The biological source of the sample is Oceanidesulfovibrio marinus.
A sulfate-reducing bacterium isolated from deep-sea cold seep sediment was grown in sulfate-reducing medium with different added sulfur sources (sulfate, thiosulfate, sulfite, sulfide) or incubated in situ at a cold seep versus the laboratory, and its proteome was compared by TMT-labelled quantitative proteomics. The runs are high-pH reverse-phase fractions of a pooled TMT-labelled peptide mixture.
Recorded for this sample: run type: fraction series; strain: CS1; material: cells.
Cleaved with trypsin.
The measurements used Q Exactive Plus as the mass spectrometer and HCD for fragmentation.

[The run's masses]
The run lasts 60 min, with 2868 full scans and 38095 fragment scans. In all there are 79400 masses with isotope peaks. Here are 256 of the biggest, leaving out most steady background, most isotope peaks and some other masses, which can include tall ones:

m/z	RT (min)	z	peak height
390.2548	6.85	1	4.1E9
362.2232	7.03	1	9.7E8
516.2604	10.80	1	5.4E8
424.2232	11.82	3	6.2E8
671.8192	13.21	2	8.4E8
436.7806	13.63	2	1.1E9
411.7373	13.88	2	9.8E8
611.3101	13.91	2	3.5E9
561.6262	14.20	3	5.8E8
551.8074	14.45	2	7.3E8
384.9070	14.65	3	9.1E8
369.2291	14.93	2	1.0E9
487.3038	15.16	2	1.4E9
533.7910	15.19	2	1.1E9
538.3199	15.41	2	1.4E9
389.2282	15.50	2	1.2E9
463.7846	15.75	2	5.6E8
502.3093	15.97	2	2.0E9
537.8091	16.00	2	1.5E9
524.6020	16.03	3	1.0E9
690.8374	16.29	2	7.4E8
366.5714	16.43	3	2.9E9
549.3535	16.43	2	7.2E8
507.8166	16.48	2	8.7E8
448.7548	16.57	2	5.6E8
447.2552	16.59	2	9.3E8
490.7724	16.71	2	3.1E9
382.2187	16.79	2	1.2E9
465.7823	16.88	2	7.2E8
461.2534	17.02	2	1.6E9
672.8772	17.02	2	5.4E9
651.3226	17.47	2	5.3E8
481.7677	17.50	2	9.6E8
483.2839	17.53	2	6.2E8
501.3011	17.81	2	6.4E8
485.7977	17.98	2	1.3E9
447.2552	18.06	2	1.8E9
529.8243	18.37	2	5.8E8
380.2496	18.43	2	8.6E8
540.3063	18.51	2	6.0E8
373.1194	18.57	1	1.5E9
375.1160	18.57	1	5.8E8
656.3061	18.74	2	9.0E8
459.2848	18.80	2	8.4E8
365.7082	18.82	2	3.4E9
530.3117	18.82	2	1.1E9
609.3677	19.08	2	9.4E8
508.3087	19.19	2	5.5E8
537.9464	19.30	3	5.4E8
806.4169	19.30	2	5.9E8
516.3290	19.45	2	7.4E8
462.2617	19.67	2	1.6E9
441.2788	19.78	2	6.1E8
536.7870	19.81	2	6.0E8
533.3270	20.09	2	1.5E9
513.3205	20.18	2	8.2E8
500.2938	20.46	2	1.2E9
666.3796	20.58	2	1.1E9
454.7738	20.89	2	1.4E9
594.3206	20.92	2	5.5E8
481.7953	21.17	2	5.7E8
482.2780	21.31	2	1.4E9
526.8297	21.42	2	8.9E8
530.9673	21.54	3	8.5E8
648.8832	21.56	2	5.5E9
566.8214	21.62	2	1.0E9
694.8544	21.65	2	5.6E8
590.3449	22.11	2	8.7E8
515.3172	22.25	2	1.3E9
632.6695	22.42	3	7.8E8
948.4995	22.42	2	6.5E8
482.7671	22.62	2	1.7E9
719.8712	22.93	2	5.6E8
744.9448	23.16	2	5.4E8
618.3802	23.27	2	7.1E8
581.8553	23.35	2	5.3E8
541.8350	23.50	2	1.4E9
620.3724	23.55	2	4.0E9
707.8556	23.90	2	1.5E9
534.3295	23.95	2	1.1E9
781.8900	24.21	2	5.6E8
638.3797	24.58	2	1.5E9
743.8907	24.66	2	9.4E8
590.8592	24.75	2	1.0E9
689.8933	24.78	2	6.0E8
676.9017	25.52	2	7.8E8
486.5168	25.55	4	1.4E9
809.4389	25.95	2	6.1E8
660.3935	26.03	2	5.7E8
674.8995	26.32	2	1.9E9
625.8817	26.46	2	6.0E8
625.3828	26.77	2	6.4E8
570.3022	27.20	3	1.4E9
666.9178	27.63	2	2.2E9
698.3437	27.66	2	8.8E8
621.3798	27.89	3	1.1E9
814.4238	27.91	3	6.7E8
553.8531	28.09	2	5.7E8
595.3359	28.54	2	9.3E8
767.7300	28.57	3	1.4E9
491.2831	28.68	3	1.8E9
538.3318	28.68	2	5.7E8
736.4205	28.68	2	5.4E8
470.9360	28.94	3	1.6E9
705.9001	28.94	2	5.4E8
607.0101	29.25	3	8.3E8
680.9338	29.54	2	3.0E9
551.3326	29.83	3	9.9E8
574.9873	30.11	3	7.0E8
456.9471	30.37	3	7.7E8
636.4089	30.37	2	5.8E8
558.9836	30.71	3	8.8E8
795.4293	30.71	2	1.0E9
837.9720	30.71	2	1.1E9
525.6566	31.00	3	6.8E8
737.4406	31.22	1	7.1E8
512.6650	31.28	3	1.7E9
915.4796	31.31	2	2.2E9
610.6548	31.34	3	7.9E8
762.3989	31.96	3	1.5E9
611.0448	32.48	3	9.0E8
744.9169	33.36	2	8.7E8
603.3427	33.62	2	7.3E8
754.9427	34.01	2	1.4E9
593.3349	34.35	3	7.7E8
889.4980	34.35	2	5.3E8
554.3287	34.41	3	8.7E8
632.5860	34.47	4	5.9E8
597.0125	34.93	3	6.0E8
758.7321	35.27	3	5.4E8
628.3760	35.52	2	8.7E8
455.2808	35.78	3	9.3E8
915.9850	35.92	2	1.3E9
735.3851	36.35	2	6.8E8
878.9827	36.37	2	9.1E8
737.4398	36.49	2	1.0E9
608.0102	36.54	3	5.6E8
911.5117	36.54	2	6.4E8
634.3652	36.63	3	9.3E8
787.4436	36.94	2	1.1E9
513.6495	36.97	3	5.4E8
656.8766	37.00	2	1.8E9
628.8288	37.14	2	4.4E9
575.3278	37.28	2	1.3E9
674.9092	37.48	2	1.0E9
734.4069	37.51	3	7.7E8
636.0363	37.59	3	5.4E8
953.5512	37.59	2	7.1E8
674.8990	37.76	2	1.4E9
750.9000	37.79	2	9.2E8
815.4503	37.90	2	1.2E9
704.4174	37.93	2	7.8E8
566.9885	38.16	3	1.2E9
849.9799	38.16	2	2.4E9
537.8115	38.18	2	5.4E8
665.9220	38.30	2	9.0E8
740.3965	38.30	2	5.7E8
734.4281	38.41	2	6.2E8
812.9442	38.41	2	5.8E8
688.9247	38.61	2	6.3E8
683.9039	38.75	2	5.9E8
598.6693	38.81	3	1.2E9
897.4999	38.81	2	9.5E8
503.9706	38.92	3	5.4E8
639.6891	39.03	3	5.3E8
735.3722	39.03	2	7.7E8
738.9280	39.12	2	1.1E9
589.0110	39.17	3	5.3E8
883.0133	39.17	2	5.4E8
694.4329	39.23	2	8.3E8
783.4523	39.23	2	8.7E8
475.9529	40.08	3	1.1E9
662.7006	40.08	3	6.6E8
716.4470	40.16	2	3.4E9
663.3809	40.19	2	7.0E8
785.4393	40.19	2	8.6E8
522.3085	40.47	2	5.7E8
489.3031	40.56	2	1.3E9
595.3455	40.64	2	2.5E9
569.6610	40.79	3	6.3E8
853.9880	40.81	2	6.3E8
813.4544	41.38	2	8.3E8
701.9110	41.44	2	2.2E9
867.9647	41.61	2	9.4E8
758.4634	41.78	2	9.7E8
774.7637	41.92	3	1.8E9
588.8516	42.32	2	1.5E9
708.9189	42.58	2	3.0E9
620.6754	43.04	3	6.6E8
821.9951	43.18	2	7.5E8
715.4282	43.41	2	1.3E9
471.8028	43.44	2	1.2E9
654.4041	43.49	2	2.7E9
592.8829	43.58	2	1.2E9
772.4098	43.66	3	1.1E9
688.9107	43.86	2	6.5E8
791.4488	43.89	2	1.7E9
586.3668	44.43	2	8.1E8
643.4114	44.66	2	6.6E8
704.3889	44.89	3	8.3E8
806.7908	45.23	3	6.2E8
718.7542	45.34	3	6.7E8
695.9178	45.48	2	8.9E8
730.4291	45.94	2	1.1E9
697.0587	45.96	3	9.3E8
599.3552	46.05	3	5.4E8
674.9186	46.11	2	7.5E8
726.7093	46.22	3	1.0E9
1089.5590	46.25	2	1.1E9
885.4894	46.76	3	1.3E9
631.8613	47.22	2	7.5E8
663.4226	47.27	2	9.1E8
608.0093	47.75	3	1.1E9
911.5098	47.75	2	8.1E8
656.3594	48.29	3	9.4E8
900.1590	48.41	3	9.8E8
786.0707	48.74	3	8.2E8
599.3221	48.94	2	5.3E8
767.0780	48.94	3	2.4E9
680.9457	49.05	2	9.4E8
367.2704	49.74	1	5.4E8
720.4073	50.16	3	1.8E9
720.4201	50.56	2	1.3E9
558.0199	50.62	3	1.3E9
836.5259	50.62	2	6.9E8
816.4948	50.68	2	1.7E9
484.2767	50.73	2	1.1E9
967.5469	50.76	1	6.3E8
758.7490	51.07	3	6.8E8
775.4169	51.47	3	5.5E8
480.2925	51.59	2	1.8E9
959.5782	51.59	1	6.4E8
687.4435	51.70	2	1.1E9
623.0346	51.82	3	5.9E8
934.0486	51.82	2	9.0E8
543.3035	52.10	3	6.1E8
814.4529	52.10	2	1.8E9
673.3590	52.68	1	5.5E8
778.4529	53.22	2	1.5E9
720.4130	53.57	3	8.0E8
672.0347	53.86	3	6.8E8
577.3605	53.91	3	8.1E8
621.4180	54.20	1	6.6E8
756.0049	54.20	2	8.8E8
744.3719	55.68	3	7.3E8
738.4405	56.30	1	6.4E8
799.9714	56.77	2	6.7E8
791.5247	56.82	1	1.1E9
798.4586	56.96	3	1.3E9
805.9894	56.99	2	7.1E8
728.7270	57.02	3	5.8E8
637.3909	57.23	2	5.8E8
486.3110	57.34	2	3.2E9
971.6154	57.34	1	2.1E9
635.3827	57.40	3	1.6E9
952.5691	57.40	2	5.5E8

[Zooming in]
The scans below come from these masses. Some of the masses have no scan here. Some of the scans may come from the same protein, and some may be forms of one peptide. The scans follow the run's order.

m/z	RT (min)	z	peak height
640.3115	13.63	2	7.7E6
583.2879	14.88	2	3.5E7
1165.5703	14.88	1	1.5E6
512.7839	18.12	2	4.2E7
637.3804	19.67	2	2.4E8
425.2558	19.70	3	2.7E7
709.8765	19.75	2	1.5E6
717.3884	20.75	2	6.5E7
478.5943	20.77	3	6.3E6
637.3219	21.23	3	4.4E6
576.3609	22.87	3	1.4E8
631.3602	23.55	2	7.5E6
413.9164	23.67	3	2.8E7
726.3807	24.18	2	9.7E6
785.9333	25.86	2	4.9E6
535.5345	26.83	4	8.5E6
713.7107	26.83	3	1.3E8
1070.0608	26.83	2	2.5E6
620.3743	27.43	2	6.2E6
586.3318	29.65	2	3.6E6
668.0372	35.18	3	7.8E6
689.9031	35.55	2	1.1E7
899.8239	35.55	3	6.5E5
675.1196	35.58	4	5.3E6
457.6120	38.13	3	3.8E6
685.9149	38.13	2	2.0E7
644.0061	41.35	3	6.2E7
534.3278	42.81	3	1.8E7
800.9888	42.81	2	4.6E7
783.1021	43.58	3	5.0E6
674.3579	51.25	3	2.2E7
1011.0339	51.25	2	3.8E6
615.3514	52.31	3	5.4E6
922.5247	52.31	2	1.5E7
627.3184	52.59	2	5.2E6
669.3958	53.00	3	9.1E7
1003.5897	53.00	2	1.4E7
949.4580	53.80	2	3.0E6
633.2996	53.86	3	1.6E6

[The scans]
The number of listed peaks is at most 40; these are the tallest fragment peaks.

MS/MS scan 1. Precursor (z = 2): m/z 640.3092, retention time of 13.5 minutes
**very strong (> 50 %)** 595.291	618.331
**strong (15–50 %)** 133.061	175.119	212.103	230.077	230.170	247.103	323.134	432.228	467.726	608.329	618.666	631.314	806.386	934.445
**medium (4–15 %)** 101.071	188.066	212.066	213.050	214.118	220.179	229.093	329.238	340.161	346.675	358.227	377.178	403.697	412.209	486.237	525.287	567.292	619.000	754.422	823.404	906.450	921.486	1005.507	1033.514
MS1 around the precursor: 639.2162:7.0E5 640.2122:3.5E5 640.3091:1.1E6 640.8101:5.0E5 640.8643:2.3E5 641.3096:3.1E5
Possible sequences: {"(+229.16)-SDYPNQVNN": 0.99}
Protein: Malate dehydrogenase (E8L03_13895, A0ABX6NIA6)
Explained peaks:
y1+: 133.061
y2+: 247.103
b2+: 432.228
b3+: 595.291
b5+: 806.386
b6+: 934.445
b7+: 1033.514
y2-H2O+: 229.093
y2-NH3+: 230.077
a3+: 567.292
a6+: 906.450
PN internal: 212.103
VN internal: 214.118
PNQ internal: 340.161
imm(Q): 101.071
cleaved tag: 230.170

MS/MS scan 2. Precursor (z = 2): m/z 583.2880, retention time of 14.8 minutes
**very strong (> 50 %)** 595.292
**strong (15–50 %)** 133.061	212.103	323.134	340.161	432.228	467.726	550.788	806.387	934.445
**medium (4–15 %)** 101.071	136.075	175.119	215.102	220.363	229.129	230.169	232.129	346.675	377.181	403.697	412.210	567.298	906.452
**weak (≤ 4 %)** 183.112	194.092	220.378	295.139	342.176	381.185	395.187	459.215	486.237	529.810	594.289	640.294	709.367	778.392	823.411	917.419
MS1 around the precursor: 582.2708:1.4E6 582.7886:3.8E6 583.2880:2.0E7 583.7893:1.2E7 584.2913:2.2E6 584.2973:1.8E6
Relative to scan 1, this peptide measures about 114.04 Da lighter. Shared peaks include scan 1's b2+, b3+, b5+, b6+ and y1+.
Possible sequences: {"(+229.16)-SDYPNQVN": 0.99}
Protein: Malate dehydrogenase (E8L03_13895, A0ABX6NIA6)
Explained peaks:
y1+: 133.061
y2+: 232.129
b2+: 432.228
b3+: 595.292
b5+: 806.387
b6+: 934.445
y2-NH3+: 215.102
y3-H2O+: 342.176
b6-NH3+: 917.419
a3+: 567.298
a5+: 778.392
a6+: 906.452
PN internal: 212.103
PNQ internal: 340.161
imm(Q): 101.071
imm(Y): 136.075
cleaved tag: 230.169

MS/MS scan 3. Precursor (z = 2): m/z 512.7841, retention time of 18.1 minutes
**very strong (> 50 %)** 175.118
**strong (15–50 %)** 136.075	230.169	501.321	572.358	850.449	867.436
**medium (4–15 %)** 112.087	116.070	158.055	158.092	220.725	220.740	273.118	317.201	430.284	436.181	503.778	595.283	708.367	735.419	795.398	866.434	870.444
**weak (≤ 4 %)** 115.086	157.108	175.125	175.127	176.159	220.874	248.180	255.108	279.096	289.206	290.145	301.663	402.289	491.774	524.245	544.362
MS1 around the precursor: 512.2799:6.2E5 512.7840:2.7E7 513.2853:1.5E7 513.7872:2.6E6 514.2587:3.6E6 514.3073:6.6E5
Possible sequences: {"(+229.16)-SLAAYDR": 0.99}
Protein: GTP-binding protein HSR1 (DQK91_11945, A0A6P1ZGG6)
Explained peaks:
y1+: 175.118
y2+: 290.145
y4+: 524.245
y5+: 595.283
y6+: 708.367
b1+: 317.201
b2+: 430.284
b3+: 501.321
b4+: 572.358
b5+: 735.419
b6+: 850.449
y1-H2O+: 157.108
y1-NH3+: 158.092
y2-NH3+: 273.118
y3-NH3+: 436.181
a1+: 289.206
a2+: 402.289
a4+: 544.362
precursor-H2O++: 503.778
YD internal: 279.096
imm(R-NH3): 112.087
imm(Y): 136.075
cleaved tag: 230.169

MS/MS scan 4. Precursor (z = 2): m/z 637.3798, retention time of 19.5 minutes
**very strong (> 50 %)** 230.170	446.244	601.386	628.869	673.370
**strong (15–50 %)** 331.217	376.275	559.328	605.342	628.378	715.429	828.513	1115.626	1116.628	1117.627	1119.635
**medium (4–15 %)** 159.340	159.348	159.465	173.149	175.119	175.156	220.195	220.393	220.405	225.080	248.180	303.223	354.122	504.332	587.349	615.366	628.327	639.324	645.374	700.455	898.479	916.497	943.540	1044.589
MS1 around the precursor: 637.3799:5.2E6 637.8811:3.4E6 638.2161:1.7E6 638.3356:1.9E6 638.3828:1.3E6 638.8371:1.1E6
Possible sequences: {"(+229.16)-TDLNPQK(+229.16)": 0.99}
Protein: Malate dehydrogenase (E8L03_13895, A0ABX6NIA6)
Explained peaks:
y1+: 376.275
y2+: 504.332
y3+: 601.386
y4+: 715.429
y5+: 828.513
y6+: 943.540
b1+: 331.217
b2+: 446.244
b3+: 559.328
b4+: 673.370
b6+: 898.479
a1+: 303.223
a4+: 645.374
precursor-H2O++: 628.378
precursor-NH3++: 628.869
cleaved tag: 230.170

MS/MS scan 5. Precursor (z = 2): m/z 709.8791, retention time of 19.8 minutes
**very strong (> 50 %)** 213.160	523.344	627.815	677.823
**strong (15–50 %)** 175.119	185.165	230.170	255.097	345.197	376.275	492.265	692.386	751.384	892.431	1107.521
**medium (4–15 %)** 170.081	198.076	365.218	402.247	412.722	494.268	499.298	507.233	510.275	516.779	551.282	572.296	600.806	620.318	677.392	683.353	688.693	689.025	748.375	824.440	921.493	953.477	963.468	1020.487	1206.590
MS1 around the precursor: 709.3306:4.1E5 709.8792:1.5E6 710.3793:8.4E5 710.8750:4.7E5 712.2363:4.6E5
Possible sequences: {"LVVSGAGSGAIAC(+57.02)TR": 0.99}
Protein: Malate dehydrogenase (E8L03_13895, A0ABX6NIA6)
Explained peaks:
y1+: 175.119
y4+: 507.233
y5+: 620.318
y7+: 748.375
y9+: 892.431
y10+: 963.468
y11+: 1020.487
y12+: 1107.521
y13+: 1206.590
b2+: 213.160
a2+: 185.165

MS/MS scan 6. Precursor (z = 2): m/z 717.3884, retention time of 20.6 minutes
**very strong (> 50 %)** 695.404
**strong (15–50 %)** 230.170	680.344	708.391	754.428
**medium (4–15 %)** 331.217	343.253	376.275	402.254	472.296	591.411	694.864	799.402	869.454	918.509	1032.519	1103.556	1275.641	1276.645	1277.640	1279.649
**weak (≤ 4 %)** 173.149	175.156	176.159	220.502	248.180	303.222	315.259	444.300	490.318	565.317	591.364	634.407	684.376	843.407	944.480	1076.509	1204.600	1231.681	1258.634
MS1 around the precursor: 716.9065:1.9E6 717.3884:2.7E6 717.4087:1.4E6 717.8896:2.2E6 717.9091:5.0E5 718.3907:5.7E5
Possible sequences: {"(+229.16)-TAYDYTNK(+229.16)": 0.99}
Protein: Malate dehydrogenase (E8L03_13895, A0ABX6NIA6)
Explained peaks:
y1+: 376.275
y2+: 490.318
y3+: 591.364
y4+: 754.428
y5+: 869.454
y6+: 1032.519
y7+: 1103.556
b1+: 331.217
b2+: 402.254
b3+: 565.317
b4+: 680.344
b5+: 843.407
a1+: 303.222
cleaved tag: 230.170

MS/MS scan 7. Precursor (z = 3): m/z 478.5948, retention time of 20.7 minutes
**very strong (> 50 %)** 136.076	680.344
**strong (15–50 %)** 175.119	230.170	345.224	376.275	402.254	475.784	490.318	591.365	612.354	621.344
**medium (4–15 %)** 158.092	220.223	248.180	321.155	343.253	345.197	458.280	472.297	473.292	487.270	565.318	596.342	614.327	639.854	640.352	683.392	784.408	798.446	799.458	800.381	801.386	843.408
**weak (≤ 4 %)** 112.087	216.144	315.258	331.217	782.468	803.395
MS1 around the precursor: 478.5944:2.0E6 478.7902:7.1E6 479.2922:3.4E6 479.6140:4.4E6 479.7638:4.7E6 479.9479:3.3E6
The same neutral mass as scan 6, in a different charge state and at about the same time. Shared peaks include scan 6's b1+, b2+, b3+, b4+, b5+, y1+, y2+ and y3+.
Possible sequences: {"(+229.16)-TAYDYTNK(+229.16)": 0.99}
Protein: Malate dehydrogenase (E8L03_13895, A0ABX6NIA6)
Explained peaks:
y1+: 376.275
y2+: 490.318
y3+: 591.365
b1+: 331.217
b2+: 402.254
b3+: 565.318
b4+: 680.344
b5+: 843.408
y2-NH3+: 473.292
imm(Y): 136.076
cleaved tag: 230.170

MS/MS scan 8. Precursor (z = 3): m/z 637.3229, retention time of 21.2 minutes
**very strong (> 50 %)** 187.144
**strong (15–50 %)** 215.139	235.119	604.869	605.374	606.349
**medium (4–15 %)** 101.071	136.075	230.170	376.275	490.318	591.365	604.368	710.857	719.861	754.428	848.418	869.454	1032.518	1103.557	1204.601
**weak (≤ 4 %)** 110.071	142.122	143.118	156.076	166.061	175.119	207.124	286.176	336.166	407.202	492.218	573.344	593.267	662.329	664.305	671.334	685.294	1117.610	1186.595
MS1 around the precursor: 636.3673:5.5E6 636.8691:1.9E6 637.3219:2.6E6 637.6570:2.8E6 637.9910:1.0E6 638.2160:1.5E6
Against scan 7, the neutral mass is about 476.18 Da heavier. The peaks in common include that scan's y1+, y2+ and y3+.
Possible sequences: {"TIAADPHTAYDYTNK(+229.16)": 0.99}
Protein: Malate dehydrogenase (E8L03_13895, A0ABX6NIA6)
Explained peaks:
y1+: 376.275
y2+: 490.318
y3+: 591.365
y4+: 754.428
y5+: 869.454
y6+: 1032.518
y7+: 1103.557
y8+: 1204.601
y9++: 671.334
y10++: 719.861
y13++: 848.418
b2+: 215.139
b3+: 286.176
y8-H2O+: 1186.595
y9-H2O++: 662.329
y10-H2O++: 710.857
a2+: 187.144
PH-CO internal: 207.124
PH internal: 235.119
PHT internal: 336.166
PHTA internal: 407.202
PHTAYD internal: 685.294
imm(H): 110.071
imm(Y): 136.075
cleaved tag: 230.170

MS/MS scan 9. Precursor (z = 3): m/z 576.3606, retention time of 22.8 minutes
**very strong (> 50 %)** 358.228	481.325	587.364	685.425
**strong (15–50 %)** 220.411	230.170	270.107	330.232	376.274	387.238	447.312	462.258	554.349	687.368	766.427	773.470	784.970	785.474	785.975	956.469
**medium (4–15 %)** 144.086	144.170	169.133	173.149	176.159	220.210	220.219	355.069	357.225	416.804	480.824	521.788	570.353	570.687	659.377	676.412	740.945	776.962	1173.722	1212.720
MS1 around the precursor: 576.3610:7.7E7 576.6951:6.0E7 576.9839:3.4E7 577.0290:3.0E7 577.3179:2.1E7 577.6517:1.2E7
Possible sequences: {"(+229.16)-QPVPDEVK(+229.16)K(+229.16)": 0.99}
Protein: Malate dehydrogenase (E8L03_13895, A0ABX6NIA6)
Explained peaks:
y1+: 376.274
y3++: 416.804
y4++: 481.325
y6+: 1173.722
y6++: 587.364
y8++: 685.425
b1+: 358.228
b3+: 554.349
b5+: 766.427
a1+: 330.232
precursor-H2O+++: 570.353
precursor-NH3+++: 570.687
cleaved tag: 230.170

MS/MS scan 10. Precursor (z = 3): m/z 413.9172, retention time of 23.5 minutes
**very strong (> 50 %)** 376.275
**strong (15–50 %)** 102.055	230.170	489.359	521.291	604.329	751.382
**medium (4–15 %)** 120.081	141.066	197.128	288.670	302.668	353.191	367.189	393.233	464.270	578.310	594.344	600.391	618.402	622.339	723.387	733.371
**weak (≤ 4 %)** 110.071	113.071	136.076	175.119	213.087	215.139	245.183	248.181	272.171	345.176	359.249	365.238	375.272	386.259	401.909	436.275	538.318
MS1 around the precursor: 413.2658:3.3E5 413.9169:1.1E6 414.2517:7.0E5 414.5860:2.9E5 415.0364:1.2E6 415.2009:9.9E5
Possible sequences: {"(+229.16)-YAGTEIK(+229.16)": 0.99}
Protein: Co-chaperonin GroES (groES, A0A6P1ZKX3)
Explained peaks:
y1+: 376.275
y2+: 489.359
y2++: 245.183
y3+: 618.402
b1+: 393.233
b2+: 464.270
b3+: 521.291
b4+: 622.339
b5+: 751.382
y1-NH3+: 359.249
y3-H2O+: 600.391
b4-H2O+: 604.329
b5-H2O+: 733.371
a1+: 365.238
a2+: 436.275
a4+: 594.344
a5+: 723.387
imm(E): 102.055
imm(Y): 136.076
cleaved tag: 230.170

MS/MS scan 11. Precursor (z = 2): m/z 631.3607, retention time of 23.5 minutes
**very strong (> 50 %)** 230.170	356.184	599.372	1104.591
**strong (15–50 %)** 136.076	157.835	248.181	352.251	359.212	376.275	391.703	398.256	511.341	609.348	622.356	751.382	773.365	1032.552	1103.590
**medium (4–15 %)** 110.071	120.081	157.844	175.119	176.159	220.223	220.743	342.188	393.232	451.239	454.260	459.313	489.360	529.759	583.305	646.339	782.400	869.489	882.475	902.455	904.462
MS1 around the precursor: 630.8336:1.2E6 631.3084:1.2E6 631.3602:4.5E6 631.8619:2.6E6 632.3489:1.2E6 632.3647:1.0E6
Possible sequences: {"(+229.16)-YAGTEIK(+229.16) and a sodium ion in place of a proton (+21.982 Da), position not fixed by the fragments": 0.35}
Protein: Co-chaperonin GroES (groES, A0A6P1ZKX3), if the peptide is right
Explained peaks:
y1+: 376.275
y2+: 489.360
y6+: 869.489
b1+: 393.232
b5+: 773.365
precursor-H2O++: 622.356
imm(Y): 136.076
cleaved tag: 230.170

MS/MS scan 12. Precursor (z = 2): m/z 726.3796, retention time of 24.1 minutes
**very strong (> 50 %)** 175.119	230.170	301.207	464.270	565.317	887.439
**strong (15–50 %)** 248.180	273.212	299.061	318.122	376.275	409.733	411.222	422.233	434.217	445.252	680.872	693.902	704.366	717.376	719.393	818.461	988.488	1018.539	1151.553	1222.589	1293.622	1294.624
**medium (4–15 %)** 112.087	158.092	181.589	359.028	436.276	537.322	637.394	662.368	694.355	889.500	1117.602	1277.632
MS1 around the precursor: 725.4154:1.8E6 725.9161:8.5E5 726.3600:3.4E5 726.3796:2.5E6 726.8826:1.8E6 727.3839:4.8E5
Possible sequences: {"(+229.16)-AYTPGVAEVC(+57.02)R": 0.99}
Protein: Malate dehydrogenase (E8L03_13895, A0ABX6NIA6)
Explained peaks:
y1+: 175.119
y3+: 434.217
y8+: 887.439
y9+: 988.488
y10+: 1151.553
b1+: 301.207
b2+: 464.270
b3+: 565.317
b4+: 662.368
b5+: 719.393
b6+: 818.461
b7+: 889.500
b8+: 1018.539
b9+: 1117.602
b10+: 1277.632
y1-NH3+: 158.092
y2-NH3+: 318.122
a1+: 273.212
a2+: 436.276
a3+: 537.322
precursor-H2O++: 717.376
imm(R-NH3): 112.087
cleaved tag: 230.170

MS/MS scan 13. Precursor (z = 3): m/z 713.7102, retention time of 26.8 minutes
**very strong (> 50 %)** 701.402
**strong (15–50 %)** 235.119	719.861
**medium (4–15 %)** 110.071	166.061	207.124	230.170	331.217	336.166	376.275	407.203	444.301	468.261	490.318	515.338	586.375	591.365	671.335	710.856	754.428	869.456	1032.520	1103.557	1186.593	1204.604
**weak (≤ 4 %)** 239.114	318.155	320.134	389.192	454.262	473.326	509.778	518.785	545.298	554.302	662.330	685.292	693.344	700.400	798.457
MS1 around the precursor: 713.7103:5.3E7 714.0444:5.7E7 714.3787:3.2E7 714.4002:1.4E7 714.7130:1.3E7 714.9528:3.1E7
Compared with scan 8, the neutral mass is about 229.16 Da heavier. Shared peaks include that scan's y3+, y4+, y5+, y6+, y7+, y8+, y9++ and y10++. Shifted by that mass: that scan's b2+ to 444.301, b3+ to 515.338.
Possible sequences: {"(+229.16)-TIAADPHTAYDYTNK(+229.16)": 0.99}
Protein: Malate dehydrogenase (E8L03_13895, A0ABX6NIA6)
Explained peaks:
y1+: 376.275
y2+: 490.318
y3+: 591.365
y4+: 754.428
y5+: 869.456
y6+: 1032.520
y7+: 1103.557
y8+: 1204.604
y9++: 671.335
y10++: 719.861
b1+: 331.217
b2+: 444.301
b3+: 515.338
b4+: 586.375
b5+: 701.402
b6+: 798.457
b7++: 468.261
b8++: 518.785
b9++: 554.302
b11++: 693.344
y8-H2O+: 1186.593
y9-H2O++: 662.330
y10-H2O++: 710.856
b8-H2O++: 509.778
b9-H2O++: 545.298
PH-CO internal: 207.124
PH internal: 235.119
HT internal: 239.114
PHT-H2O internal: 318.155
PHT internal: 336.166
PHTA internal: 407.203
PHTAYD internal: 685.292
imm(H): 110.071
cleaved tag: 230.170

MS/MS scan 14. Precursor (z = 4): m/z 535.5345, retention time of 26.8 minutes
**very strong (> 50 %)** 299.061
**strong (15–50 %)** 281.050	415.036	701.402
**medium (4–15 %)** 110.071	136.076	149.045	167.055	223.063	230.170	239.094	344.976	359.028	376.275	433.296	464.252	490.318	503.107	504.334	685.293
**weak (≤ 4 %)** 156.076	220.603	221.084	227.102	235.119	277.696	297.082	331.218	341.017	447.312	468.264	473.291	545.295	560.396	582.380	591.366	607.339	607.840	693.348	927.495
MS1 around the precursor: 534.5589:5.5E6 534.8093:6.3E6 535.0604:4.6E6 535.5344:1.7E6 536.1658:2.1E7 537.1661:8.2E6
The same neutral mass as scan 13, in a different charge state and at about the same time. The peaks in common include that scan's b1+, b5+, b7++, b11++, y1+, y2+ and y3+.
Possible sequences: {"(+229.16)-TIAADPHTAYDYTNK(+229.16)": 0.99}
Protein: Malate dehydrogenase (E8L03_13895, A0ABX6NIA6)
Explained peaks:
y1+: 376.275
y2+: 490.318
y3+: 591.366
b1+: 331.218
b5+: 701.402
b7++: 468.264
b11++: 693.348
y2-NH3+: 473.291
b9-H2O++: 545.295
imm(H): 110.071
imm(Y): 136.076
cleaved tag: 230.170

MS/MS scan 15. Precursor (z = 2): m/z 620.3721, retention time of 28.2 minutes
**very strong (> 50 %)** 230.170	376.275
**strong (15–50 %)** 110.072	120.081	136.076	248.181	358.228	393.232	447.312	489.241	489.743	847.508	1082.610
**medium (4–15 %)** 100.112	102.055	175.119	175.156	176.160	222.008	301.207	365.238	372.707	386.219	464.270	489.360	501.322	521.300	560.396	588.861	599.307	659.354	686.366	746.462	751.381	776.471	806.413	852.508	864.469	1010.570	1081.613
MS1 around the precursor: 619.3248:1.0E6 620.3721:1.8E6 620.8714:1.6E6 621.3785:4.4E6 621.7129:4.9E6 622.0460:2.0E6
The same neutral mass as scan 10, at another charge, but 5 min later. Recurring here: scan 10's b1+, b2+, b5+, y1+ and y2+.
Possible sequences: {"(+229.16)-YAGTEIK(+229.16)": 0.99}
Protein: Co-chaperonin GroES (groES, A0A6P1ZKX3)
Explained peaks:
y1+: 376.275
y2+: 489.360
y5+: 776.471
y6+: 847.508
b1+: 393.232
b2+: 464.270
b5+: 751.381
b6+: 864.469
a1+: 365.238
imm(E): 102.055
imm(Y): 136.076
cleaved tag: 230.170

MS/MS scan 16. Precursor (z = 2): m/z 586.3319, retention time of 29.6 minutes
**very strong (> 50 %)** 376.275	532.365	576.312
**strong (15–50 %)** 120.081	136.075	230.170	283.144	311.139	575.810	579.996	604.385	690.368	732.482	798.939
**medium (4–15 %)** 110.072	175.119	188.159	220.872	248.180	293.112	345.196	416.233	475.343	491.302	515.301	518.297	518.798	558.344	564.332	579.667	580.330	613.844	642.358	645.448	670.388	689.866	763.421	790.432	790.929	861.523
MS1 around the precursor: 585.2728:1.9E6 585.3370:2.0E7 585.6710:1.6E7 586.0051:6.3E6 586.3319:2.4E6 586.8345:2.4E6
Possible sequences: {"FYESLGVK(+229.16)": 0.99}
Protein: Malate dehydrogenase (E8L03_13895, A0ABX6NIA6)
Explained peaks:
y1+: 376.275
y2+: 475.343
y3+: 532.365
y4+: 645.448
y5+: 732.482
y6+: 861.523
b2+: 311.139
a2+: 283.144
imm(F): 120.081
imm(Y): 136.075
cleaved tag: 230.170

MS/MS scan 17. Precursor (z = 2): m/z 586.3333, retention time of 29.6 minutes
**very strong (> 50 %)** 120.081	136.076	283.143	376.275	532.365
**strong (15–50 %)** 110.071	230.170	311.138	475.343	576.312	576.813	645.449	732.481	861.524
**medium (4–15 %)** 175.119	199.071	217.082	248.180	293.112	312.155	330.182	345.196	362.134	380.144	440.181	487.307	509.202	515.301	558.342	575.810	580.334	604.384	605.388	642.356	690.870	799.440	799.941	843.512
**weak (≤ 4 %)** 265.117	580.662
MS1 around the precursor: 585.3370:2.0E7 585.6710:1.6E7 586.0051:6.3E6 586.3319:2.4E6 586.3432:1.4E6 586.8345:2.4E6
The same precursor as scan 16 and at about the same time. Shared peaks include that scan's b2+, y1+, y2+, y3+, y4+, y5+ and y6+.
Possible sequences: {"FYESLGVK(+229.16)": 0.99}
Protein: Malate dehydrogenase (E8L03_13895, A0ABX6NIA6)
Explained peaks:
y1+: 376.275
y2+: 475.343
y3+: 532.365
y4+: 645.449
y5+: 732.481
y6+: 861.524
b2+: 311.138
b3+: 440.181
y6-H2O+: 843.512
b4-H2O+: 509.202
a2+: 283.143
ES-H2O internal: 199.071
ES internal: 217.082
YE-CO internal: 265.117
YE internal: 293.112
YES-H2O internal: 362.134
YES internal: 380.144
imm(F): 120.081
imm(Y): 136.076
cleaved tag: 230.170

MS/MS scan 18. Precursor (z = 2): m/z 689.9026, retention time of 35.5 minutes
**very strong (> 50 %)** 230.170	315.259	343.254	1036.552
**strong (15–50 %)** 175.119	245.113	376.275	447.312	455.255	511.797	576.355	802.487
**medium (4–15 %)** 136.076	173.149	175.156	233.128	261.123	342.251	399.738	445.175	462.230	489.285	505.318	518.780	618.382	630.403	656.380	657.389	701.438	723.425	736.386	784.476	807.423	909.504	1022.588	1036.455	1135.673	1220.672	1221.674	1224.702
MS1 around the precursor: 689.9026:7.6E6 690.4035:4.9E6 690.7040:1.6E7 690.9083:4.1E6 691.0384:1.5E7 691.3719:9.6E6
Possible sequences: {"(+229.16)-IPSEFEAK(+229.16)": 0.99}
Protein: ArsR family transcriptional regulator (DQK91_17480, A0A6P1ZC63)
Explained peaks:
y1+: 376.275
y2+: 447.312
y3+: 576.355
y4+: 723.425
y7+: 1036.552
y7++: 518.780
b1+: 343.254
b4+: 656.380
a1+: 315.259
cleaved tag: 230.170

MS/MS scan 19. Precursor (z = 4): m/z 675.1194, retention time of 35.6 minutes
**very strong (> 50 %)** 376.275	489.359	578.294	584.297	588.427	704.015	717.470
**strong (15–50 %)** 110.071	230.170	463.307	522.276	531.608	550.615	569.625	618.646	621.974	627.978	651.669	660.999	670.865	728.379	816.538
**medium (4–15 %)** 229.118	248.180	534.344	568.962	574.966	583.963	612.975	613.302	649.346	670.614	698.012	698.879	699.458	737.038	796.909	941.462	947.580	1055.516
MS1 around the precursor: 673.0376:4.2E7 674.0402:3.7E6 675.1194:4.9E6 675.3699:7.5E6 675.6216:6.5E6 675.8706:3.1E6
Possible sequences: {"(+229.16)-EYFAQDK(+229.16)DHGTMVEVIK(+229.16)": 0.99}
Protein: Malate dehydrogenase (E8L03_13895, A0ABX6NIA6)
Explained peaks:
y1+: 376.275
y2+: 489.359
y3+: 588.427
y4+: 717.470
y5+: 816.538
y6+: 947.580
b2+: 522.276
b7++: 670.865
b8++: 728.379
b9++: 796.909
b9+++: 531.608
b10+++: 550.615
b11+++: 584.297
b12++: 941.462
b12+++: 627.978
b13+++: 660.999
b14++: 1055.516
b14+++: 704.015
b15+++: 737.038
y4-H2O+: 699.458
precursor-H2O++++: 670.614
VE internal: 229.118
imm(H): 110.071
cleaved tag: 230.170

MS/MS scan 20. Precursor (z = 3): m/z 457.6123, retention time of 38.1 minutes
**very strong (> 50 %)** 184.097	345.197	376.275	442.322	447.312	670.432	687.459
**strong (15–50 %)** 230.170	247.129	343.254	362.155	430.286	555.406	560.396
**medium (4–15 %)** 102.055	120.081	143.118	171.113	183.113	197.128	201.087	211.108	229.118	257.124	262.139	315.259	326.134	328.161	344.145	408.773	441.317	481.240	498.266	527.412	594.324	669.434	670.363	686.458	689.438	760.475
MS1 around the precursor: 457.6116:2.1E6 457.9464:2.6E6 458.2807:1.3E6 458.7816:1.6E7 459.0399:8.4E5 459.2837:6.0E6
Possible sequences: {"VAAANALAELAK(+229.16)": 0.99}
Protein: Malate dehydrogenase (E8L03_13895, A0ABX6NIA6)
Explained peaks:
y1+: 376.275
y2+: 447.312
y3+: 560.396
y4+: 689.438
y5+: 760.475
b2+: 171.113
b6+: 498.266
y2-NH3+: 430.286
b6-NH3+: 481.240
b7-NH3+: 594.324
a2+: 143.118
AAN internal: 257.124
AAAN internal: 328.161
imm(E): 102.055
cleaved tag: 230.170

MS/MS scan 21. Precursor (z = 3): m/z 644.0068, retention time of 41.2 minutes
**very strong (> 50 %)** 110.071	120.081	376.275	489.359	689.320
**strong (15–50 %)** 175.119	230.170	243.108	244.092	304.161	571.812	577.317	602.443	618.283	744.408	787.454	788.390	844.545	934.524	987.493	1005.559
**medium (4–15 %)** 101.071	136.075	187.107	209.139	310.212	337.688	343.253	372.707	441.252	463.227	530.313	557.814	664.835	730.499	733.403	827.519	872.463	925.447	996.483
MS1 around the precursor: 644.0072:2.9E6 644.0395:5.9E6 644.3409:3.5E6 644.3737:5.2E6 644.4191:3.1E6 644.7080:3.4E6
Possible sequences: {"(+229.16)-AFEPLFAHVAGQEER": 0.99}
Protein: GTP-binding protein HSR1 (DQK91_11945, A0A6P1ZGG6)
Explained peaks:
y1+: 175.119
y2+: 304.161
y5+: 618.283
y6+: 689.320
y7+: 788.390
y8+: 925.447
y8++: 463.227
y9+: 996.483
b3+: 577.317
b5+: 787.454
b6+: 934.524
b7+: 1005.559
b8++: 571.812
imm(Q): 101.071
imm(H): 110.071
imm(F): 120.081
cleaved tag: 230.170
Probably co-isolated: (+229.16)-GSGVDVQDVNQLIK(+229.16) [z=3] - y1+ 376.275, y2+ 489.359, b4+ 530.313, y3+ 602.443, y4+ 730.499, b6+ 744.408, y5+ 844.545, b7+ 872.463, b8+ 987.493

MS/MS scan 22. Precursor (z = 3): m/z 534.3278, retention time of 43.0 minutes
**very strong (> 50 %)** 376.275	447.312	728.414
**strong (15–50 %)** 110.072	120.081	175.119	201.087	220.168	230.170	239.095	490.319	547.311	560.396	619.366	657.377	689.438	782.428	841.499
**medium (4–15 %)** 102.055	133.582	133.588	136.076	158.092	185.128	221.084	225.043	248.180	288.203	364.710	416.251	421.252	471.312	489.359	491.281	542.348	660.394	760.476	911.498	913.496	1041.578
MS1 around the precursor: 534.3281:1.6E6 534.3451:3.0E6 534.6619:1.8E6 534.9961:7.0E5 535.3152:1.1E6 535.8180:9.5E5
Compared with scan 20, this peptide measures about 230.15 Da heavier. Shared peaks include that scan's y1+, y2+, y3+, y4+ and y5+. Shifted by that mass: that scan's b6+ to 728.414.
Possible sequences: {"(+229.16)-VAAAN(+0.98)ALAELAK(+229.16)": 0.99}
Protein: Malate dehydrogenase (E8L03_13895, A0ABX6NIA6)
Explained peaks:
y1+: 376.275
y2+: 447.312
y3+: 560.396
y4+: 689.438
y5+: 760.476
b3+: 471.312
b4+: 542.348
b5+: 657.377
b6+: 728.414
b7+: 841.499
b9+: 1041.578
AL internal: 185.128
AE internal: 201.087
imm(E): 102.055
cleaved tag: 230.170

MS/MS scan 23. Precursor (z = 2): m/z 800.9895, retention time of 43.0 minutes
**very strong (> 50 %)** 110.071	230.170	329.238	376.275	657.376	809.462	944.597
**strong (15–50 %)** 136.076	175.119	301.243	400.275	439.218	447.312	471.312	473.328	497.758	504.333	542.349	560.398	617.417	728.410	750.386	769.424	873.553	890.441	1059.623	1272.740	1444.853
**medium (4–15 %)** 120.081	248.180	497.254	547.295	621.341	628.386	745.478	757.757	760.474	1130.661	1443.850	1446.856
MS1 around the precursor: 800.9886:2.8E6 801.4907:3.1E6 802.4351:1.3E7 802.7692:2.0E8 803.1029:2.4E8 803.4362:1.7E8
Same neutral mass as scan 22, in a different charge state and at about the same time. Recurring here: that scan's b3+, b4+, b5+, b6+, y1+, y2+, y3+ and y5+.
Possible sequences: {"(+229.16)-VAAAN(+0.98)ALAELAK(+229.16)": 0.99}
Protein: Malate dehydrogenase (E8L03_13895, A0ABX6NIA6)
Explained peaks:
y1+: 376.275
y2+: 447.312
y3+: 560.398
y5+: 760.474
y6+: 873.553
y7+: 944.597
y8+: 1059.623
y9+: 1130.661
y11+: 1272.740
b1+: 329.238
b2+: 400.275
b3+: 471.312
b4+: 542.349
b5+: 657.376
b6+: 728.410
a1+: 301.243
cleaved tag: 230.170

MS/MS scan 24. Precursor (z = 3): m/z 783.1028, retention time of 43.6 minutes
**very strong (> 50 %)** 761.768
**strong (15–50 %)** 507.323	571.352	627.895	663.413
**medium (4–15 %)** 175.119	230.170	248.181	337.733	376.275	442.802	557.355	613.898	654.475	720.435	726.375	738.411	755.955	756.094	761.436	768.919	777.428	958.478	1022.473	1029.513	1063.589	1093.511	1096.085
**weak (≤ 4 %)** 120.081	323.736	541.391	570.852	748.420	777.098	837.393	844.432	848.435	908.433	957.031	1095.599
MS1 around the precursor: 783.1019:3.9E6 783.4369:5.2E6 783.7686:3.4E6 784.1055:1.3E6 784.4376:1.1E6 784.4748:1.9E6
Possible sequences: {"(+229.16)-SK(+229.16)PLEQLANAC(+57.02)LEM(+15.99)LR": 0.99}
Protein: Phosphate-specific transport system accessory protein PhoU (phoU, A0ABX6NKP7)
Explained peaks:
y1+: 175.119
y6+: 837.393
y7+: 908.433
y8+: 1022.473
y9+: 1093.511
b2++: 337.733
b4++: 442.802
b5++: 507.323
b6++: 571.352
b7++: 627.895
b8++: 663.413
b9++: 720.435
b10++: 755.955
b13++: 957.031
y7-CH4SO+: 844.432
y8-CH4SO+: 958.478
y9-CH4SO+: 1029.513
precursor-CH4SO+++: 761.768
precursor-H2O+++: 777.098
precursor-NH3+++: 777.428
cleaved tag: 230.170

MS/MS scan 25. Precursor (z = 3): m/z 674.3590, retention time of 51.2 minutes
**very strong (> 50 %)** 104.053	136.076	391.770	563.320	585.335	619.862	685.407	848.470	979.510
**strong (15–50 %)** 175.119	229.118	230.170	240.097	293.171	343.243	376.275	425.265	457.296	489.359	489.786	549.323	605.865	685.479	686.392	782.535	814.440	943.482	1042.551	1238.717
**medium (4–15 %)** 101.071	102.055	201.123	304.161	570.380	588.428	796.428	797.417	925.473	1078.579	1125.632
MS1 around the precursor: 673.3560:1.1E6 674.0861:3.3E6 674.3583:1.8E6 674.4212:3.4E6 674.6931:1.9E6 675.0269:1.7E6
Possible sequences: {"(+229.16)-NLIDYMVEQTPAIER": 0.99}
Protein: Phosphate-specific transport system accessory protein PhoU (phoU, A0ABX6NKP7)
Explained peaks:
y1+: 175.119
y2+: 304.161
y5+: 585.335
y5++: 293.171
y7+: 814.440
y8+: 943.482
y9+: 1042.551
b2+: 457.296
b3+: 570.380
b4+: 685.407
b5+: 848.470
b6+: 979.510
b7+: 1078.579
y7-H2O+: 796.428
y7-NH3+: 797.417
y8-H2O+: 925.473
ID-CO internal: 201.123
ID internal: 229.118
imm(Q): 101.071
imm(E): 102.055
imm(M): 104.053
imm(Y): 136.076
cleaved tag: 230.170
Probably co-isolated: (+229.16)-K(+229.16)FDEFLPPVIK(+229.16) [z=3] - y1+ 376.275, y2+ 489.359, y3+ 588.428, y4+ 685.479, y5+ 782.535, b5+ 1125.632, b6+ 1238.717

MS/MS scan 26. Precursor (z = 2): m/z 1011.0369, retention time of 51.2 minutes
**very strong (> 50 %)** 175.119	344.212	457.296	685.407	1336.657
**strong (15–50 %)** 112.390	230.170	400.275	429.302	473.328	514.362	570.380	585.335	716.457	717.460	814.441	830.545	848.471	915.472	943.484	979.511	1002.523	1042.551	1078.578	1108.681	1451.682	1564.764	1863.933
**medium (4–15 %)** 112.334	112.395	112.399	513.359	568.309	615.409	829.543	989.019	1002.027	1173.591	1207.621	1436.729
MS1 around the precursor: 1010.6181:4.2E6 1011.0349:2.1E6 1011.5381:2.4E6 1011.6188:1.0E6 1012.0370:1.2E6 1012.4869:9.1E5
Same neutral mass as scan 25, at another charge and at about the same time. The peaks in common include scan 25's b5+, b6+, b7+, y1+, y5+, y7+, y8+ and y9+.
Possible sequences: {"(+229.16)-NLIDYMVEQTPAIER": 0.99}
Protein: Phosphate-specific transport system accessory protein PhoU (phoU, A0ABX6NKP7)
Explained peaks:
y1+: 175.119
y5+: 585.335
y7+: 814.441
y8+: 943.484
y9+: 1042.551
y10+: 1173.591
y11+: 1336.657
y12+: 1451.682
y13+: 1564.764
b1+: 344.212
b2+: 457.296
b3+: 570.380
b4+: 685.407
b5+: 848.471
b6+: 979.511
b7+: 1078.578
b8+: 1207.621
b10+: 1436.729
y5-NH3+: 568.309
a2+: 429.302
precursor-H2O++: 1002.027
precursor-NH3++: 1002.523
cleaved tag: 230.170

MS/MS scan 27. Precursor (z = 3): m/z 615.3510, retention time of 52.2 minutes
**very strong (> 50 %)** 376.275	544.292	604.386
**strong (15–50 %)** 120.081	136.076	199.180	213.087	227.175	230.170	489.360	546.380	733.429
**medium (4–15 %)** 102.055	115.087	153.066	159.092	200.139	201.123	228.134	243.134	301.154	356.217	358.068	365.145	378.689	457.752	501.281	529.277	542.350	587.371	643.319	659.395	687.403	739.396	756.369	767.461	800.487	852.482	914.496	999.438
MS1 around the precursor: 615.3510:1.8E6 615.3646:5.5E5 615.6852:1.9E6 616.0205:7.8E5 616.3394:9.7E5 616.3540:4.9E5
Possible sequences: {"LLEPGFGGINLEDIK(+229.16)": 0.90}
Protein: Malate dehydrogenase (E8L03_13895, A0ABX6NIA6)
Explained peaks:
y1+: 376.275
y2+: 489.360
y3+: 604.386
y4+: 733.429
b2+: 227.175
b3+: 356.217
a2+: 199.180
IN-CO internal: 200.139
IN internal: 228.134
LE internal: 243.134
PGFGGI internal: 529.277
imm(E): 102.055
imm(F): 120.081
cleaved tag: 230.170

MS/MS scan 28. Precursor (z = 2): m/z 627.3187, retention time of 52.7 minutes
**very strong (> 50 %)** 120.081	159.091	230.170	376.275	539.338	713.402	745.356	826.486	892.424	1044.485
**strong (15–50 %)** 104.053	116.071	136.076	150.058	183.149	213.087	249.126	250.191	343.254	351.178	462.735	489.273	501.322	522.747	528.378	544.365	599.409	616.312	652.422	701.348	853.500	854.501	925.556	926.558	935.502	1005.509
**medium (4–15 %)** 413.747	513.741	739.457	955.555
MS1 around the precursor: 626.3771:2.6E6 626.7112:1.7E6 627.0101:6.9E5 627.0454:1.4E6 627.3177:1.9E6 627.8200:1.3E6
Possible sequences: {"(+229.16)-VDGDEFLVM": 0.99}
Protein: Co-chaperonin GroES (groES, A0A6P1ZKX3)
Explained peaks:
y1+: 150.058
y2+: 249.126
b4+: 616.312
b5+: 745.356
b6+: 892.424
b7+: 1005.509
EFLV internal: 489.273
imm(M): 104.053
imm(F): 120.081
cleaved tag: 230.170

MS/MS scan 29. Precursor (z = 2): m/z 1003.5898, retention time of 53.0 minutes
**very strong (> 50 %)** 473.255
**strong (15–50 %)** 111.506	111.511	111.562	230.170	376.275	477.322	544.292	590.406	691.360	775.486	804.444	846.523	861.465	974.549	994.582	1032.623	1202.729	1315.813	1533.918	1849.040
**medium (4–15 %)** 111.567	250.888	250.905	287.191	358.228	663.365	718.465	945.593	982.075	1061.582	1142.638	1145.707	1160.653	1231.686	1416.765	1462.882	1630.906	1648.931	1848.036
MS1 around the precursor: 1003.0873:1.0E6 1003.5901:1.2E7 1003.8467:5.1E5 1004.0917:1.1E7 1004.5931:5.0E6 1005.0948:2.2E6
Possible sequences: {"(+229.16)-GADAFLGLSVAGQLTK(+229.16)": 0.99}
Protein: Malate dehydrogenase (E8L03_13895, A0ABX6NIA6)
Explained peaks:
y1+: 376.275
y2+: 477.322
y3+: 590.406
y4+: 718.465
y5+: 775.486
y6+: 846.523
y7+: 945.593
y8+: 1032.623
y9+: 1145.707
y10+: 1202.729
y11+: 1315.813
y12+: 1462.882
y13+: 1533.918
y14+: 1648.931
b1+: 287.191
b2+: 358.228
b3+: 473.255
b4+: 544.292
b5+: 691.360
b6+: 804.444
b7+: 861.465
b8+: 974.549
b9+: 1061.582
b10+: 1160.653
b11+: 1231.686
b13+: 1416.765
b15+: 1630.906
b10-H2O+: 1142.638
a5+: 663.365
precursor-H2O++: 994.582
cleaved tag: 230.170

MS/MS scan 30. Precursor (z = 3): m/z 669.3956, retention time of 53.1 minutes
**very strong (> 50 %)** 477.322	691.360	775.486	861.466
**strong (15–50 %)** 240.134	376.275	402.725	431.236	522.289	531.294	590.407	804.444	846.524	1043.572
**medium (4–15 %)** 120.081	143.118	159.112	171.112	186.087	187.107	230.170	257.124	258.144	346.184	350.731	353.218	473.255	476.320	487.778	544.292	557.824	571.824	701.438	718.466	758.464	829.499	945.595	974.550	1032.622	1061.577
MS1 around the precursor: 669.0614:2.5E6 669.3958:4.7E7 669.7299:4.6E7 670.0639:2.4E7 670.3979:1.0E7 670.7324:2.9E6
The same neutral mass as scan 29, in a different charge state and at about the same time. Shared peaks include scan 29's y1+, y2+, y3+, y4+, y5+, y6+, y7+ and y8+.
Possible sequences: {"(+229.16)-GADAFLGLSVAGQLTK(+229.16)": 0.99}
Protein: Malate dehydrogenase (E8L03_13895, A0ABX6NIA6)
Explained peaks:
y1+: 376.275
y2+: 477.322
y3+: 590.407
y4+: 718.466
y5+: 775.486
y6+: 846.524
y7+: 945.595
y8+: 1032.622
b3+: 473.255
b4+: 544.292
b5+: 691.360
b6+: 804.444
b7+: 861.466
b8+: 974.550
b9+: 1061.577
y4-NH3+: 701.438
y4-H2O++: 350.731
y5-NH3+: 758.464
y6-NH3+: 829.499
b9-H2O+: 1043.572
LG-CO internal: 143.118
SV-CO internal: 159.112
LG internal: 171.112
GQ internal: 186.087
SV internal: 187.107
GLS-H2O internal: 240.134
AGQ internal: 257.124
GLS internal: 258.144
imm(F): 120.081
cleaved tag: 230.170

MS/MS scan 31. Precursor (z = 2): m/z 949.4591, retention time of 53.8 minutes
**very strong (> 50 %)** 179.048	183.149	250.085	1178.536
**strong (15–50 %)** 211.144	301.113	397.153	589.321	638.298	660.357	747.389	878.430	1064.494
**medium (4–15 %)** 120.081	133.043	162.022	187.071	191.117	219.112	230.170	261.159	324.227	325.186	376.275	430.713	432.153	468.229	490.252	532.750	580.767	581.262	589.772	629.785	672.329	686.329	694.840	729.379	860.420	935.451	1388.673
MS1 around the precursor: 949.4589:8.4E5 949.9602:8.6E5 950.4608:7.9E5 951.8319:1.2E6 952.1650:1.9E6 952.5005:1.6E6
Possible sequences: {"(+229.16)-EMVASMGENPIIFAC(+57.02)": 0.99}
Protein: Malate dehydrogenase (E8L03_13895, A0ABX6NIA6)
Explained peaks:
y1+: 179.048
y2+: 250.085
y3+: 397.153
b2+: 490.252
b3+: 589.321
b4+: 660.357
b5+: 747.389
b6+: 878.430
b7+: 935.451
b8+: 1064.494
b9+: 1178.536
b11+: 1388.673
b5-H2O+: 729.379
b6-H2O+: 860.420
PI-CO internal: 183.149
GE internal: 187.071
FA-CO internal: 191.117
PI internal: 211.144
FA internal: 219.112
IF internal: 261.159
GEN internal: 301.113
PII internal: 324.227
NPI internal: 325.186
MGEN internal: 432.153
imm(F): 120.081
imm(C(cam)): 133.043
cleaved tag: 230.170

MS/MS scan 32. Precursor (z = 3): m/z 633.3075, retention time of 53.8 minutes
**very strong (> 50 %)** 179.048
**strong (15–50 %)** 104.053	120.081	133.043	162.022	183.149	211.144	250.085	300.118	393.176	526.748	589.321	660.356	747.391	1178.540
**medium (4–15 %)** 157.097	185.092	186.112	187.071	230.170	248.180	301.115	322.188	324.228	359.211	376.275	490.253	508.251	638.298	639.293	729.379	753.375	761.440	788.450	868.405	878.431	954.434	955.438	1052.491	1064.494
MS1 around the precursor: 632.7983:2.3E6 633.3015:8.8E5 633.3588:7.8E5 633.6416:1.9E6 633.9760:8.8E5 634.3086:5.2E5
The same neutral mass as scan 31, in a different charge state and at about the same time. The peaks in common include scan 31's b3+, b4+, b5+, b6+, b8+, b9+, y1+ and y2+.
Possible sequences: {"(+229.16)-EMVASMGENPIIFAC(+57.02)": 0.99}
Protein: Malate dehydrogenase (E8L03_13895, A0ABX6NIA6)
Explained peaks:
y1+: 179.048
y2+: 250.085
b1+: 359.211
b2+: 490.253
b3+: 589.321
b4+: 660.356
b5+: 747.391
b6+: 878.431
b8+: 1064.494
b9+: 1178.540
b5-H2O+: 729.379
PI-CO internal: 183.149
GE internal: 187.071
PI internal: 211.144
GEN internal: 301.115
PII internal: 324.228
imm(M): 104.053
imm(F): 120.081
imm(C(cam)): 133.043
cleaved tag: 230.170

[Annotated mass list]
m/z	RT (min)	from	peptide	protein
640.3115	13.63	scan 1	(+229.16)-SDYPNQVNN	Malate dehydrogenase (A0ABX6NIA6)
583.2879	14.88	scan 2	(+229.16)-SDYPNQVN	Malate dehydrogenase (A0ABX6NIA6)
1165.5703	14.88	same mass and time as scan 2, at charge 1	(+229.16)-SDYPNQVN	Malate dehydrogenase (A0ABX6NIA6)
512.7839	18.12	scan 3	(+229.16)-SLAAYDR	GTP-binding protein HSR1 (A0A6P1ZGG6)
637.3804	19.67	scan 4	(+229.16)-TDLNPQK(+229.16)	Malate dehydrogenase (A0ABX6NIA6)
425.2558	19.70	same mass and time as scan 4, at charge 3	(+229.16)-TDLNPQK(+229.16)	Malate dehydrogenase (A0ABX6NIA6)
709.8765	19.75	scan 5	LVVSGAGSGAIAC(+57.02)TR	Malate dehydrogenase (A0ABX6NIA6)
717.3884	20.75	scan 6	(+229.16)-TAYDYTNK(+229.16)	Malate dehydrogenase (A0ABX6NIA6)
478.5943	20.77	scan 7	(+229.16)-TAYDYTNK(+229.16)	Malate dehydrogenase (A0ABX6NIA6)
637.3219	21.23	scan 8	TIAADPHTAYDYTNK(+229.16)	Malate dehydrogenase (A0ABX6NIA6)
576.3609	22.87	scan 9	(+229.16)-QPVPDEVK(+229.16)K(+229.16)	Malate dehydrogenase (A0ABX6NIA6)
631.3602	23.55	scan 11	(+229.16)-YAGTEIK(+229.16) with a sodium ion in place of a proton (+21.982 Da); the site is not settled (only a guess)	groES, if the peptide is right
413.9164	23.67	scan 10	(+229.16)-YAGTEIK(+229.16)	groES
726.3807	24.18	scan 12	(+229.16)-AYTPGVAEVC(+57.02)R	Malate dehydrogenase (A0ABX6NIA6)
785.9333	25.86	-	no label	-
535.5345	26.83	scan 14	(+229.16)-TIAADPHTAYDYTNK(+229.16)	Malate dehydrogenase (A0ABX6NIA6)
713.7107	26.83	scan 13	(+229.16)-TIAADPHTAYDYTNK(+229.16)	Malate dehydrogenase (A0ABX6NIA6)
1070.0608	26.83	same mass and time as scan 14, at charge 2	(+229.16)-TIAADPHTAYDYTNK(+229.16)	Malate dehydrogenase (A0ABX6NIA6)
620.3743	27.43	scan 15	(+229.16)-YAGTEIK(+229.16)	groES
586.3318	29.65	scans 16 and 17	FYESLGVK(+229.16)	Malate dehydrogenase (A0ABX6NIA6)
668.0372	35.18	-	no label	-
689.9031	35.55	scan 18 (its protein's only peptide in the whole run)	(+229.16)-IPSEFEAK(+229.16)	ArsR family transcriptional regulator (A0A6P1ZC63) (rests on one peptide)
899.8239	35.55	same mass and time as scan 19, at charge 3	(+229.16)-EYFAQDK(+229.16)DHGTMVEVIK(+229.16)	Malate dehydrogenase (A0ABX6NIA6)
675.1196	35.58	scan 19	(+229.16)-EYFAQDK(+229.16)DHGTMVEVIK(+229.16)	Malate dehydrogenase (A0ABX6NIA6)
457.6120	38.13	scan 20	VAAANALAELAK(+229.16)	Malate dehydrogenase (A0ABX6NIA6)
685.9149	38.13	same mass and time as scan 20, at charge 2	VAAANALAELAK(+229.16)	Malate dehydrogenase (A0ABX6NIA6)
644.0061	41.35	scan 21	(+229.16)-AFEPLFAHVAGQEER	GTP-binding protein HSR1 (A0A6P1ZGG6)
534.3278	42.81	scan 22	(+229.16)-VAAAN(+0.98)ALAELAK(+229.16)	Malate dehydrogenase (A0ABX6NIA6)
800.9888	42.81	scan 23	(+229.16)-VAAAN(+0.98)ALAELAK(+229.16)	Malate dehydrogenase (A0ABX6NIA6)
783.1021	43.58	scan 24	(+229.16)-SK(+229.16)PLEQLANAC(+57.02)LEM(+15.99)LR	phoU
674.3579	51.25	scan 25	(+229.16)-NLIDYMVEQTPAIER	phoU
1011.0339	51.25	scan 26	(+229.16)-NLIDYMVEQTPAIER	phoU
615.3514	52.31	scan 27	LLEPGFGGINLEDIK(+229.16)	Malate dehydrogenase (A0ABX6NIA6)
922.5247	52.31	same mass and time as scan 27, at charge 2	LLEPGFGGINLEDIK(+229.16)	Malate dehydrogenase (A0ABX6NIA6)
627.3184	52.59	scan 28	(+229.16)-VDGDEFLVM	groES
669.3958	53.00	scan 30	(+229.16)-GADAFLGLSVAGQLTK(+229.16)	Malate dehydrogenase (A0ABX6NIA6)
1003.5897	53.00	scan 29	(+229.16)-GADAFLGLSVAGQLTK(+229.16)	Malate dehydrogenase (A0ABX6NIA6)
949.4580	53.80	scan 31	(+229.16)-EMVASMGENPIIFAC(+57.02)	Malate dehydrogenase (A0ABX6NIA6)
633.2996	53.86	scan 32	(+229.16)-EMVASMGENPIIFAC(+57.02)	Malate dehydrogenase (A0ABX6NIA6)

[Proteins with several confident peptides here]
- Scans 1, 2, 4, 5, 6, 7, 8, 9, 12, 13, 14, 16, 17, 19, 20, 22, 23, 27, 29, 30, 31 and 32: 14 peptides of Malate dehydrogenase (E8L03_13895, A0ABX6NIA6). These scans cover residues 38-63, 125-139, 190-212, 230-284, 310-318 and 343-363 of its 440 residues.
- Scans 3 and 21: 2 peptides of GTP-binding protein HSR1 (DQK91_11945, A0A6P1ZGG6). These scans cover residues 319-325 and 544-558 of its 595 residues.
- Scans 10, 15 and 28: 2 peptides of Co-chaperonin GroES (groES, A0A6P1ZKX3). These scans cover residues 70-85 of its 95 residues. Scan 11 may belong here too.
- Scans 24, 25 and 26: 2 peptides of Phosphate-specific transport system accessory protein PhoU (phoU, A0ABX6NKP7). These scans cover residues 116-131 and 165-179 of its 220 residues.